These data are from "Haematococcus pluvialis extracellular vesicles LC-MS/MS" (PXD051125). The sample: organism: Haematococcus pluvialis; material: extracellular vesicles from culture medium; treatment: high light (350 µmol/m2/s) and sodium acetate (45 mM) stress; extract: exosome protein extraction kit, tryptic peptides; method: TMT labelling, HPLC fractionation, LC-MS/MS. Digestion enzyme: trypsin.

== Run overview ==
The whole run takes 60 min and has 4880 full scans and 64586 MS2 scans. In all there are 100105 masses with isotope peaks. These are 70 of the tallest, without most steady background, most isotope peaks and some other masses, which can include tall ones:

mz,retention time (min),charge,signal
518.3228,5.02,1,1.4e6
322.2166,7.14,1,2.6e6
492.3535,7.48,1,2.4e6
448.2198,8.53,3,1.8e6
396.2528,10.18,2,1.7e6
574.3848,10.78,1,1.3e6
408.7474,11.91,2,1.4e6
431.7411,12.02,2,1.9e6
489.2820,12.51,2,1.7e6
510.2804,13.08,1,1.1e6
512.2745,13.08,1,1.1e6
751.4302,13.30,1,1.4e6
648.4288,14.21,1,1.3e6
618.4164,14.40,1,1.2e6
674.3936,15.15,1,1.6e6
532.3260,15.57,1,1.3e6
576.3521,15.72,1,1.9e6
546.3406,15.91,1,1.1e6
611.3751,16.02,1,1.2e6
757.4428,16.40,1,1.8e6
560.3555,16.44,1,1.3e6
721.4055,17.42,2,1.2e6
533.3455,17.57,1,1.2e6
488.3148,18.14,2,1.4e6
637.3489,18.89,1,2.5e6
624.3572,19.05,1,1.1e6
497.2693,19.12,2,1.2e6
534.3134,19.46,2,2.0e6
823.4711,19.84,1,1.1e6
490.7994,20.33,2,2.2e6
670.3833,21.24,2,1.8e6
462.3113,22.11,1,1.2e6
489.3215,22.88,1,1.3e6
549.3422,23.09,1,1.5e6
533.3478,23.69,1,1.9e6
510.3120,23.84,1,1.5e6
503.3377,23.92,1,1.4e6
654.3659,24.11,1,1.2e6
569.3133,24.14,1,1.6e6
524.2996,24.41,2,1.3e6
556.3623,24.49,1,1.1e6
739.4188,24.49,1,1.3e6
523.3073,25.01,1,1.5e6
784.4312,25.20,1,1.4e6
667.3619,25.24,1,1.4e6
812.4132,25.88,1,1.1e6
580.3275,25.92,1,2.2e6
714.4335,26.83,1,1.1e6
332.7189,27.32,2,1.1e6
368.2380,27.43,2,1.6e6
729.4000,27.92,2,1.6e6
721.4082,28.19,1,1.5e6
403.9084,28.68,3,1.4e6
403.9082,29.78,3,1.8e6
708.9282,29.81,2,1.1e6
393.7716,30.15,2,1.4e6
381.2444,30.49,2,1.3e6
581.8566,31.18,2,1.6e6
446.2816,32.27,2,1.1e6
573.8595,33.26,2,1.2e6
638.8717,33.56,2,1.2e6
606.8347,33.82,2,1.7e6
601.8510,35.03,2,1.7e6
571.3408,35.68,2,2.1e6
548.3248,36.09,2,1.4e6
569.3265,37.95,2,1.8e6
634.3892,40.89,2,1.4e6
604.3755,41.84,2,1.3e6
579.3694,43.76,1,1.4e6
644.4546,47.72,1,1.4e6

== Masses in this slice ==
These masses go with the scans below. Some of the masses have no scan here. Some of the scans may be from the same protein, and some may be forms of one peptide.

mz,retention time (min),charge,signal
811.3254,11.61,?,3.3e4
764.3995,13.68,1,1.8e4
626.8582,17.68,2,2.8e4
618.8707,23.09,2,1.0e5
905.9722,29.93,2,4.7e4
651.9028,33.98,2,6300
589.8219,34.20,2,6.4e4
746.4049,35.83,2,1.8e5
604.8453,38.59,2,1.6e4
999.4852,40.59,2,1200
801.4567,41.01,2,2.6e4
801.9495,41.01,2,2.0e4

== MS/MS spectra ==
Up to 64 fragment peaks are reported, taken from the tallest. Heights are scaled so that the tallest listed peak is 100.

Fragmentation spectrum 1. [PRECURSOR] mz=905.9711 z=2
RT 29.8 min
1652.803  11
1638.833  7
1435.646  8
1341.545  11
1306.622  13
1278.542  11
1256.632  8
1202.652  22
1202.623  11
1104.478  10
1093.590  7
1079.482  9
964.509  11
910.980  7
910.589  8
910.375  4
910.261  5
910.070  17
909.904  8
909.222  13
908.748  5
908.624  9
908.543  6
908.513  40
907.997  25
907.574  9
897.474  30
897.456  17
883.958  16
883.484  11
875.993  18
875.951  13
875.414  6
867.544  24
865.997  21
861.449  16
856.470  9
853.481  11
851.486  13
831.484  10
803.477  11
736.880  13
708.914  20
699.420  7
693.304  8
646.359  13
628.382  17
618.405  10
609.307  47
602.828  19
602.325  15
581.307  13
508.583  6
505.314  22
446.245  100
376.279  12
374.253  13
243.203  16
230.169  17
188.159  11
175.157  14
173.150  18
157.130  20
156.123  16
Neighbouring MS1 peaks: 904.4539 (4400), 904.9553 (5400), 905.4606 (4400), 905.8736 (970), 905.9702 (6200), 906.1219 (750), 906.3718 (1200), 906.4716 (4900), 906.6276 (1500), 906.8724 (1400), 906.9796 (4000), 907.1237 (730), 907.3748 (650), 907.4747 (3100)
Proposed peptides:
1) [TMT6plex]-TDYPAAC[Carbamidomethyl]NAIEK[TMT6plex] (almost certain, 99%)
Ion assignments:
376.28 y1
505.31 y2
618.41 y3
803.48 y5
1202.65 y9
446.25 b2
609.31 b3
1306.62 b10
1435.65 b11
1104.48 b8-H2O
581.31 a3
897.46 prec-NH3^2
230.17 cleaved tag

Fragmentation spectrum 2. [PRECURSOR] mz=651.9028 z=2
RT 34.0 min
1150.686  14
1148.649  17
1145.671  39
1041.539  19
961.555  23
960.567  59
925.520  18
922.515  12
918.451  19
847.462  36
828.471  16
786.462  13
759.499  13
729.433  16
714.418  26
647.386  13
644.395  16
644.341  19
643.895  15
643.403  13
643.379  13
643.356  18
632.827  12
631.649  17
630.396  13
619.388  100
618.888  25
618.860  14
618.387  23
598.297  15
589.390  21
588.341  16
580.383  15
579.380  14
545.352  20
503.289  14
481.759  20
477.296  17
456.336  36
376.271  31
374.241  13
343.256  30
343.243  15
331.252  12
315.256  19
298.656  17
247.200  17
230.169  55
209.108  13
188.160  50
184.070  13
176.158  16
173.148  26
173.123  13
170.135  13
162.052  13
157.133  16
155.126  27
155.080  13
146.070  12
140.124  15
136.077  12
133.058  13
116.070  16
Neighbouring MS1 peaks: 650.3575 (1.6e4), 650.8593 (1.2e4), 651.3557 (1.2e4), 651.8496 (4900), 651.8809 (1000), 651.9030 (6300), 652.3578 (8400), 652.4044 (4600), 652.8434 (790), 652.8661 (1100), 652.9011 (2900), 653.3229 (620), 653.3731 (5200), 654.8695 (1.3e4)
Proposed peptides:
1) [TMT6plex]-ILQ[Deamidated]EGGVK[TMT6plex] (highly likely, 95%)
Ion assignments:
376.27 y1
589.39 y4
847.46 y6
960.57 y7
343.26 b1
456.34 b2
714.42 b4
828.47 b6
315.26 a1
643.40 prec-NH3^2
230.17 cleaved tag

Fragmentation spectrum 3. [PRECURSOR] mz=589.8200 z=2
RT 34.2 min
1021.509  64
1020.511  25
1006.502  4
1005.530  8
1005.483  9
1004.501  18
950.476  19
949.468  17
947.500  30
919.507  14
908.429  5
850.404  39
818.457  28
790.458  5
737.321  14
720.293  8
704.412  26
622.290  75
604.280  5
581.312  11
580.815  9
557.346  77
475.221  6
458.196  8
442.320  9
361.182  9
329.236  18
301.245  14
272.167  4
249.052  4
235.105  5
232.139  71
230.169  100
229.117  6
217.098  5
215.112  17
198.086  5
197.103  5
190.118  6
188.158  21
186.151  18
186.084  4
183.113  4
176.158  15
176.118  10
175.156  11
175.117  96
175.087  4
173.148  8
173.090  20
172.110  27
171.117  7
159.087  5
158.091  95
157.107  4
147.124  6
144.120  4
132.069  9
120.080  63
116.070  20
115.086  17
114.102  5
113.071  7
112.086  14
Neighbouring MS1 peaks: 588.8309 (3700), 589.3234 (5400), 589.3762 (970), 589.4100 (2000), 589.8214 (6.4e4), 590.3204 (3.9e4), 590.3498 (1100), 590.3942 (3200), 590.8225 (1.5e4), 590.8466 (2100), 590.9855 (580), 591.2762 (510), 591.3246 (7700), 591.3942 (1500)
Proposed peptides:
1) [TMT6plex]-VIDFNEGR (almost certain, 99%)
Ion assignments:
175.12 y1
232.14 y2
361.18 y3
475.22 y4
622.29 y5
737.32 y6
850.40 y7
329.24 b1
442.32 b2
557.35 b3
704.41 b4
818.46 b5
947.50 b6
157.11 y1-H2O
158.09 y1-NH3
215.11 y2-NH3
458.20 y4-NH3
604.28 y5-H2O
720.29 y6-NH3
301.25 a1
790.46 a5
919.51 a6
580.82 prec-H2O^2
581.31 prec-NH3^2
229.12 int ID
112.09 Imm-R-NH3
120.08 Imm-F
230.17 cleaved tag

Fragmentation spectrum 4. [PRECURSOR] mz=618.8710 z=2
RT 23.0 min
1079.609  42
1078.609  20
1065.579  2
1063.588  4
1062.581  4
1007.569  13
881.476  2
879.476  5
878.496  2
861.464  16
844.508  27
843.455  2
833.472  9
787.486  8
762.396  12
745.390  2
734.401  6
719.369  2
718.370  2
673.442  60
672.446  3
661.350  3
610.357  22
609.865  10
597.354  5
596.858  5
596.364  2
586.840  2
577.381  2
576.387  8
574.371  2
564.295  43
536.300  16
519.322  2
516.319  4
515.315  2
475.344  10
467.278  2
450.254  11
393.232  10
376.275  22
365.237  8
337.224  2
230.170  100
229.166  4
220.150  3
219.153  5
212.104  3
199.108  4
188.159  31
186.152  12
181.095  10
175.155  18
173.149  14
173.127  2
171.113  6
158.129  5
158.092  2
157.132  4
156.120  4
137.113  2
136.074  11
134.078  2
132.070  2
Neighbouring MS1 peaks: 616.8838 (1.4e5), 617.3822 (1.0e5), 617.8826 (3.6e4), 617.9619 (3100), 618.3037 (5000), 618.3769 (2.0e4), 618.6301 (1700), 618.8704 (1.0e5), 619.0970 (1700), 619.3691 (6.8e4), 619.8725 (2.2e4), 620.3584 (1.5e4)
Proposed peptides:
1) [TMT6plex]-YGNPTVK[TMT6plex] (almost certain, 99%)
Ion assignments:
376.28 y1
475.34 y2
576.39 y3
673.44 y4
337.22 y4^2
787.49 y5
844.51 y6
393.23 b1
450.25 b2
564.30 b3
661.35 b4
762.40 b5
861.46 b6
843.46 b6-H2O
365.24 a1
536.30 a3
734.40 a5
833.47 a6
609.87 prec-H2O^2
610.36 prec-NH3^2
171.11 int PT-CO
181.10 int PT-H2O
199.11 int PT
212.10 int NP
136.07 Imm-Y
230.17 cleaved tag

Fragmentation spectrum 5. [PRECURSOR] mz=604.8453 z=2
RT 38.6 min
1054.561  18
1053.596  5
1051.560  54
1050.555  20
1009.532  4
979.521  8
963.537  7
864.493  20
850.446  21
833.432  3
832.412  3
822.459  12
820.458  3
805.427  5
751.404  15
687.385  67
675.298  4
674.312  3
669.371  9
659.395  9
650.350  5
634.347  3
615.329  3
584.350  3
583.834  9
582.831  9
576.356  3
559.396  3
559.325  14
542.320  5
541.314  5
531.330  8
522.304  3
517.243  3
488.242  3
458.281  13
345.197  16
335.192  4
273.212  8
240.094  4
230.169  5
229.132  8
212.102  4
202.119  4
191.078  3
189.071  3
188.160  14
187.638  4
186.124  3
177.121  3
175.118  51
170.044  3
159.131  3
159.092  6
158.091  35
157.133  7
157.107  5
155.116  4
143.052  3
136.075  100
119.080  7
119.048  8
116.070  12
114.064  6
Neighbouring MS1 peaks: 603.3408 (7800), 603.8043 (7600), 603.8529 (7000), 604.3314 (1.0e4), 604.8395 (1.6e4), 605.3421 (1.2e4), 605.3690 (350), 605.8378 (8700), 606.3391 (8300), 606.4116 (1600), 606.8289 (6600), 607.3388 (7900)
Proposed peptides:
1) [TMT6plex]-DLTQYLAR (almost certain, 99%)
Ion assignments:
175.12 y1
522.30 y4
650.35 y5
751.40 y6
864.49 y7
345.20 b1
458.28 b2
559.33 b3
687.39 b4
850.45 b5
963.54 b6
157.11 y1-H2O
158.09 y1-NH3
229.13 y2-NH3
541.31 b3-H2O
669.37 b4-H2O
833.43 b5-NH3
531.33 a3
659.40 a4
136.08 Imm-Y
230.17 cleaved tag

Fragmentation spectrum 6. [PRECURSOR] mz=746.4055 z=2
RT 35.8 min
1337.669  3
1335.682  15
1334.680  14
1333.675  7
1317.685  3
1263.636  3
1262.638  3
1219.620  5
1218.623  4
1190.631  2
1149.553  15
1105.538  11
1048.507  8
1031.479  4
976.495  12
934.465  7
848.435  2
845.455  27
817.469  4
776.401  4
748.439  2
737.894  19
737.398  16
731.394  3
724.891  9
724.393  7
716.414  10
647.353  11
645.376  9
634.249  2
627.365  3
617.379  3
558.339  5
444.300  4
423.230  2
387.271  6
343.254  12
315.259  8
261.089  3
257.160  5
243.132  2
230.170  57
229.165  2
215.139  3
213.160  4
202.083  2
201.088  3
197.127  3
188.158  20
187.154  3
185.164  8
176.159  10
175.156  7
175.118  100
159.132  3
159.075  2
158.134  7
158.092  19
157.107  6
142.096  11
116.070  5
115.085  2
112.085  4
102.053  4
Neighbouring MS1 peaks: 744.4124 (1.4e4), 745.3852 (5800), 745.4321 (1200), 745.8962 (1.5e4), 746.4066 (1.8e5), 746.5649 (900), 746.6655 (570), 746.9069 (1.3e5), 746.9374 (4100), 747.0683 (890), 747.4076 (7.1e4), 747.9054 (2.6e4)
Proposed peptides:
1) [TMT6plex]-LTNSAEMEIVR (almost certain, 99%)
Ion assignments:
175.12 y1
387.27 y3
647.35 y5
776.40 y6
934.47 y8
1048.51 y9
1149.55 y10
343.25 b1
444.30 b2
558.34 b3
645.38 b4
716.41 b5
845.46 b6
976.50 b7
1105.54 b8
1218.62 b9
1317.69 b10
157.11 y1-H2O
158.09 y1-NH3
257.16 y2-NH3
1031.48 y9-NH3
627.37 b4-H2O
315.26 a1
617.38 a4
1190.63 a9
737.40 prec-H2O^2
737.89 prec-NH3^2
159.08 int SA
185.16 int IV-CO
201.09 int AE
202.08 int NS
213.16 int IV
215.14 int EI-CO
243.13 int EI
261.09 int EM
102.05 Imm-E
112.09 Imm-R-NH3
230.17 cleaved tag
1219.62 b9 M+1

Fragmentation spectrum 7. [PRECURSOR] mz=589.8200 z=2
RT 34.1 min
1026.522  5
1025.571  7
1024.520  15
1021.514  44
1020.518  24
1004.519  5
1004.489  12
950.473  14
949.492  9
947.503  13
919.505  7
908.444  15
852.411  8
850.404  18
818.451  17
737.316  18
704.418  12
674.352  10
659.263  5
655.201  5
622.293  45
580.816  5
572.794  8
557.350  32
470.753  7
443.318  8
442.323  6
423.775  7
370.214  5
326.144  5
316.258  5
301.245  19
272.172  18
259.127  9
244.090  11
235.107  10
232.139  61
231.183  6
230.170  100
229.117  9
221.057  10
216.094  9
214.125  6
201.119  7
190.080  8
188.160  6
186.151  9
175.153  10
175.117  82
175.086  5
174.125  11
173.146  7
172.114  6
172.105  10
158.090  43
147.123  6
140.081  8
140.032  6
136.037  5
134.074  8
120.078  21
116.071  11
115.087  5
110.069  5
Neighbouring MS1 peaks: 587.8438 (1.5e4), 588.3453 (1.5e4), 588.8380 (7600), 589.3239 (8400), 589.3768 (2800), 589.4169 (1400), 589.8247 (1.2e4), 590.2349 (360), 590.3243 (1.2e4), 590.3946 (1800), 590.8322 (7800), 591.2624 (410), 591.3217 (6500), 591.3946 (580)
The same precursor as scan 3 and at about the same time. Shared peaks include that scan's b4, b5, b6, y1, y2, y5, y6 and y7.
Proposed peptides:
1) [TMT6plex]-VIDFNEGR (almost certain, 99%)
Ion assignments:
175.12 y1
232.14 y2
622.29 y5
737.32 y6
850.40 y7
442.32 b2
557.35 b3
704.42 b4
818.45 b5
947.50 b6
1004.52 b7
158.09 y1-NH3
301.25 a1
919.51 a6
580.82 prec-H2O^2
229.12 int ID
120.08 Imm-F
230.17 cleaved tag

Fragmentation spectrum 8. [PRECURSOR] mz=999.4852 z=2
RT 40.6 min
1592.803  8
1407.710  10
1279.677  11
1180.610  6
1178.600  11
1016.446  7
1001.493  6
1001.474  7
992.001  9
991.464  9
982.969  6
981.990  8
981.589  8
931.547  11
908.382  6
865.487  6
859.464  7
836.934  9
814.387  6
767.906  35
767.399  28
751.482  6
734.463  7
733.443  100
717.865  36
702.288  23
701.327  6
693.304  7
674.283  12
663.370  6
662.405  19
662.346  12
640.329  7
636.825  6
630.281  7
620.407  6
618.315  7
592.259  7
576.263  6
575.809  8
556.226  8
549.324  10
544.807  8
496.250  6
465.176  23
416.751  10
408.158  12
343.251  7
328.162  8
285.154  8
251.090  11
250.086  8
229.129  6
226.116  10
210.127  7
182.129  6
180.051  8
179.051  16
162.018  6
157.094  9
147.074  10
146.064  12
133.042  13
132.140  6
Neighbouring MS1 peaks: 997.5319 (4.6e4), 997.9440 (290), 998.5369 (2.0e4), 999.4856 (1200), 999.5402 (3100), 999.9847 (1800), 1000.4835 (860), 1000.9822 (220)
Proposed peptides:
1) [TMT6plex]-FTALAPTC[Carbamidomethyl]SQQVGSAAC[Carbamidomethyl] (almost certain, 99%)
Ion assignments:
179.05 y1
250.09 y2
408.16 y4
465.18 y5
549.32 b3
662.41 b4
733.44 b5
931.55 b7
1178.60 b9
674.28 y7-H2O
285.15 int QVG
702.29 int PTC[Carbamidomethyl]SQQ
133.04 Imm-C(cam)

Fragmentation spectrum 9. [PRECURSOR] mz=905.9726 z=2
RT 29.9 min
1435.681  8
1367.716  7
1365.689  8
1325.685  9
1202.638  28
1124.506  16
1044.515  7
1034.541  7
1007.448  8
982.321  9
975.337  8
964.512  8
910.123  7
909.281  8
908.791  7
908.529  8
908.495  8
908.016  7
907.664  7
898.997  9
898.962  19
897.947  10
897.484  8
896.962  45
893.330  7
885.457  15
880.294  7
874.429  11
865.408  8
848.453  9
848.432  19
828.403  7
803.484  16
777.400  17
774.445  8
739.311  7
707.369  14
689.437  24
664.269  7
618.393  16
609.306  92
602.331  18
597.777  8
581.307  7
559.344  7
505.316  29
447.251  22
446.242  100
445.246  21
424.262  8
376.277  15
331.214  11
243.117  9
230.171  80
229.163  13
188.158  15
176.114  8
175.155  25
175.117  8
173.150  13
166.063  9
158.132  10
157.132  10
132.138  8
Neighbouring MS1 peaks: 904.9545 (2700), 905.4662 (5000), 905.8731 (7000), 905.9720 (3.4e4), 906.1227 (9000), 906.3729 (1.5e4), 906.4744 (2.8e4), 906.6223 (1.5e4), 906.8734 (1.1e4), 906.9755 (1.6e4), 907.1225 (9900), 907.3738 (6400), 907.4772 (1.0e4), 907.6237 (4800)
The same precursor as scan 1 and at about the same time. Recurring here: that scan's b2, b3, y1, y2, y3, y5 and y9.
Proposed peptides:
1) [TMT6plex]-TDYPAAC[Carbamidomethyl]NAIEK[TMT6plex] (almost certain, 99%)
Ion assignments:
376.28 y1
505.32 y2
618.39 y3
689.44 y4
803.48 y5
1034.54 y7
1202.64 y9
1365.69 y10
331.21 b1
446.24 b2
609.31 b3
777.40 b5
848.43 b6
1435.68 b11
581.31 a3
896.96 prec-H2O^2
230.17 cleaved tag

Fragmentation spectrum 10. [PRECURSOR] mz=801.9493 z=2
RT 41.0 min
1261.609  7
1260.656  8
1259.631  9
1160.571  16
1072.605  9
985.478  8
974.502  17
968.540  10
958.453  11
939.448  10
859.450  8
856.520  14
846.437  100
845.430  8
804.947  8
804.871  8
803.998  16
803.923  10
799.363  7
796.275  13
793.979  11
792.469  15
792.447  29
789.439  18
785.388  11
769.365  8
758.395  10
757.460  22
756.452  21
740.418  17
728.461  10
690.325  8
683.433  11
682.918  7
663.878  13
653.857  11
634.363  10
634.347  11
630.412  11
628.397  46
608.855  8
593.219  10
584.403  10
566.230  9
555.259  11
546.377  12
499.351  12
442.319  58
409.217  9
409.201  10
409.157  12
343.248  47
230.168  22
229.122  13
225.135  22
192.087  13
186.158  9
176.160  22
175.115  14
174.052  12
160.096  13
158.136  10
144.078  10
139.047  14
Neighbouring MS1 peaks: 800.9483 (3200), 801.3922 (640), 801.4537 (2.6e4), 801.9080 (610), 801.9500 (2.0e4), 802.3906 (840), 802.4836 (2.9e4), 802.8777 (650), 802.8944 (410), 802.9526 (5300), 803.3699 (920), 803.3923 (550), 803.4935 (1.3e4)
Proposed peptides:
1) [TMT6plex]-LVWQPDEEK[TMT6plex] via the M+1 peak (highly likely, 95%)
Ion assignments:
634.36 y3
846.44 y5
974.50 y6
1160.57 y7
1259.63 y8
343.25 b1
442.32 b2
628.40 b3
756.45 b4
968.54 b6
728.46 a4
792.45 prec-H2O^2
230.17 cleaved tag
757.46 b4 M+1

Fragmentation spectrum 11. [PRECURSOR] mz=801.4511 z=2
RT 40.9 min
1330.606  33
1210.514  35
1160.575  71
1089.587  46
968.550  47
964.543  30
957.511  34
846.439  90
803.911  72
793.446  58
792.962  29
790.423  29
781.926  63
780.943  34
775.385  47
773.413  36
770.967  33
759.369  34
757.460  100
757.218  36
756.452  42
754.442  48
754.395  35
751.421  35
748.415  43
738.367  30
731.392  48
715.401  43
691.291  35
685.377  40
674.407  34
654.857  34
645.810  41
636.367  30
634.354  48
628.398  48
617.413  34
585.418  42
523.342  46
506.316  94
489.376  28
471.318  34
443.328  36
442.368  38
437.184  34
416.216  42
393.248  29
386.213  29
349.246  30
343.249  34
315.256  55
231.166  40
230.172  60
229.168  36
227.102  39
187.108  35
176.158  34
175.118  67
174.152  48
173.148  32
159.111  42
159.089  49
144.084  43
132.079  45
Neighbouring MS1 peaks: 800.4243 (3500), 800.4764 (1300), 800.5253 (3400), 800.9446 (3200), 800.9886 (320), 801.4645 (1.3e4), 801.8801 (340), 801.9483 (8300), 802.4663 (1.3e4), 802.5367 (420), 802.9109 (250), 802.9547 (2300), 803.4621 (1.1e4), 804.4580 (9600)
Proposed peptides:
1) [TMT6plex]-LVWQPDEEK[TMT6plex] (highly likely, 95%)
Ion assignments:
634.35 y3
846.44 y5
1160.58 y7
343.25 b1
628.40 b3
756.45 b4
968.55 b6
315.26 a1
159.09 Imm-W

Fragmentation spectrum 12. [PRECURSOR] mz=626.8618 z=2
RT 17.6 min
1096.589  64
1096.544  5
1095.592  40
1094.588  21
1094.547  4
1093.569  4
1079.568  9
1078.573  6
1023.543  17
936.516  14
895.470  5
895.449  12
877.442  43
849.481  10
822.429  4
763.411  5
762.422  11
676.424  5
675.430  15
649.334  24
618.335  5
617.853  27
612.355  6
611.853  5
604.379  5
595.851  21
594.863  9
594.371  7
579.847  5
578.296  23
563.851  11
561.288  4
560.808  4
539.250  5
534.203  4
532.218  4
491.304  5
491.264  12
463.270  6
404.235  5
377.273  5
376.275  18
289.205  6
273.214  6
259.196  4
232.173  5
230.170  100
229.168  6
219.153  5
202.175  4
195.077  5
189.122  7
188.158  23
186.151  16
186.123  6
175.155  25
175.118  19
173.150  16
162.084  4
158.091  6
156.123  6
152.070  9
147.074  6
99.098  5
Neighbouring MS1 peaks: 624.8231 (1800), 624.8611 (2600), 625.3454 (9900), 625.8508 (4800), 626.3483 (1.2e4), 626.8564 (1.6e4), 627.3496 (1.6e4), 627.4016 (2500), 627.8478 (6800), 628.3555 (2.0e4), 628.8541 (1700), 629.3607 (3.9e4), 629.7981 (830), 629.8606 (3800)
Proposed peptides:
1) [TMT6plex]-SSSSAIDK[TMT6plex] (almost certain, 99%)
Ion assignments:
376.28 y1
491.30 y2
604.38 y3
675.43 y4
849.48 y6
936.52 y7
404.24 b2
491.26 b3
578.30 b4
649.33 b5
762.42 b6
877.44 b7
289.21 a1
463.27 a3
617.85 prec-H2O^2
230.17 cleaved tag

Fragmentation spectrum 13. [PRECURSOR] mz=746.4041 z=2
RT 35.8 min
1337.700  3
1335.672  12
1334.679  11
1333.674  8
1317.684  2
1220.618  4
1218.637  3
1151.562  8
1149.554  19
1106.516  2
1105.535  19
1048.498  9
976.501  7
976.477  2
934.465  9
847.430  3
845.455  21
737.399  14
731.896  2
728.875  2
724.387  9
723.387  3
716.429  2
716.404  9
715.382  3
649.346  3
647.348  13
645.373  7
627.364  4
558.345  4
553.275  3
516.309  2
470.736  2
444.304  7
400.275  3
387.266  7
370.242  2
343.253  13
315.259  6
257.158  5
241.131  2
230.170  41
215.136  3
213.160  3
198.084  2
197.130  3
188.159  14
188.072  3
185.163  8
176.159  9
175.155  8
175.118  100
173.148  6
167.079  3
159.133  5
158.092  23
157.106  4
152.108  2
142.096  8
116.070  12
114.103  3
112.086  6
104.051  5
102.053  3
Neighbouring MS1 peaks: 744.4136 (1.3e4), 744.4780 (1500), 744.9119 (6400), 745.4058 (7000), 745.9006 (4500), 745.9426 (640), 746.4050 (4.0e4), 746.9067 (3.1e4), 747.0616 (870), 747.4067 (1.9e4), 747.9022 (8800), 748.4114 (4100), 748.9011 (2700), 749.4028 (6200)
Same precursor as scan 6 and at about the same time. The peaks in common include scan 6's b9, b10, y1, y3, y5, y8, y9 and y10.
Proposed peptides:
1) [TMT6plex]-LTNSAEMEIVR (almost certain, 99%)
Ion assignments:
175.12 y1
387.27 y3
516.31 y4
647.35 y5
847.43 y7
934.47 y8
1048.50 y9
1149.55 y10
343.25 b1
444.30 b2
558.35 b3
645.37 b4
716.40 b5
845.46 b6
976.50 b7
1105.54 b8
1218.64 b9
1317.68 b10
157.11 y1-H2O
158.09 y1-NH3
257.16 y2-NH3
370.24 y3-NH3
627.36 b4-H2O
315.26 a1
737.40 prec-H2O^2
185.16 int IV-CO
213.16 int IV
102.05 Imm-E
104.05 Imm-M
112.09 Imm-R-NH3
230.17 cleaved tag

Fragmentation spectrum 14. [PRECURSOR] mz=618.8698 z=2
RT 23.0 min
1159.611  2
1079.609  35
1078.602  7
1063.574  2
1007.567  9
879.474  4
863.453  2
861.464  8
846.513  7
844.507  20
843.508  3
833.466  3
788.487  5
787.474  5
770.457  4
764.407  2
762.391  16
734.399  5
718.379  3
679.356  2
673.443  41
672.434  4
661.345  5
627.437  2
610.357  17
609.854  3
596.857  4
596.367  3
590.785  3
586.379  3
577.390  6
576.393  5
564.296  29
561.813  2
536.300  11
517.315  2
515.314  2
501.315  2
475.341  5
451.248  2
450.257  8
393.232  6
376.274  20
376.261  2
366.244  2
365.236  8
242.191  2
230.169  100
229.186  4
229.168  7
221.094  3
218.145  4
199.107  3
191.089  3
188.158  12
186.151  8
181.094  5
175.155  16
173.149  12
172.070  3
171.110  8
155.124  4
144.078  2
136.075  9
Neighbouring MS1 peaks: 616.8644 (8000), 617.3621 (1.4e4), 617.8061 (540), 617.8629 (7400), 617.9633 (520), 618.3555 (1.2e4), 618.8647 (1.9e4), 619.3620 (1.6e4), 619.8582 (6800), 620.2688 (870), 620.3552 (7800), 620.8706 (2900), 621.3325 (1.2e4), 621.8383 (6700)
Same precursor as scan 4 and at about the same time. Recurring here: that scan's b5, b6, y1, y2, y3, y4, y5 and y6.
Proposed peptides:
1) [TMT6plex]-YGNPTVK[TMT6plex] (almost certain, 99%)
Ion assignments:
376.27 y1
475.34 y2
576.39 y3
673.44 y4
787.47 y5
844.51 y6
393.23 b1
450.26 b2
564.30 b3
661.35 b4
762.39 b5
861.46 b6
770.46 y5-NH3
365.24 a1
536.30 a3
734.40 a5
833.47 a6
610.36 prec-NH3^2
136.08 Imm-Y
230.17 cleaved tag

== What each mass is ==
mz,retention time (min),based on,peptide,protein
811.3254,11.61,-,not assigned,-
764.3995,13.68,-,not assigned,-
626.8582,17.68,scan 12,[TMT6plex]-SSSSAIDK[TMT6plex],Actin (A0A699Y915)
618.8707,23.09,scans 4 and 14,[TMT6plex]-YGNPTVK[TMT6plex],Cystathionine gamma-synthase (A0A699ZGZ2)
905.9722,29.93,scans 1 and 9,[TMT6plex]-TDYPAAC[Carbamidomethyl]NAIEK[TMT6plex],Glutamate-5-semialdehyde dehydrogenase (A0A699YLT0)
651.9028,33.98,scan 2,[TMT6plex]-ILQ[Deamidated]EGGVK[TMT6plex],Actin (A0A699Y915)
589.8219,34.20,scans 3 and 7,[TMT6plex]-VIDFNEGR,Cystathionine gamma-synthase (A0A699ZGZ2)
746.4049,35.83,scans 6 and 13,[TMT6plex]-LTNSAEMEIVR,Actin (A0A699Y915)
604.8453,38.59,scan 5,[TMT6plex]-DLTQYLAR,Actin (A0A699Y915)
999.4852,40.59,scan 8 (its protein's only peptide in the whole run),[TMT6plex]-FTALAPTC[Carbamidomethyl]SQQVGSAAC[Carbamidomethyl],BZIP domain-containing protein (A0A699ZC53) (rests on one peptide)
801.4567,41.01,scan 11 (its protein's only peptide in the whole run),[TMT6plex]-LVWQPDEEK[TMT6plex],IAA-amino acid hydrolase-like (A0A699ZK54) (rests on one peptide)
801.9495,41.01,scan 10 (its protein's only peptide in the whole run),[TMT6plex]-LVWQPDEEK[TMT6plex] via the M+1 peak,IAA-amino acid hydrolase-like (A0A699ZK54) (rests on one peptide)

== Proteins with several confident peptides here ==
- Scans 2, 5, 6, 12 and 13: 4 peptides of Actin (HaLaN_01339, A0A699Y915, Haematococcus lacustris). These scans cover residues 103-129 and 150-157 of its 268 residues.
- Scans 3, 4, 7 and 14: 2 peptides of Cystathionine gamma-synthase (HaLaN_17574, A0A699ZGZ2, Haematococcus lacustris). These scans cover residues 41-48 and 57-63 of its 296 residues.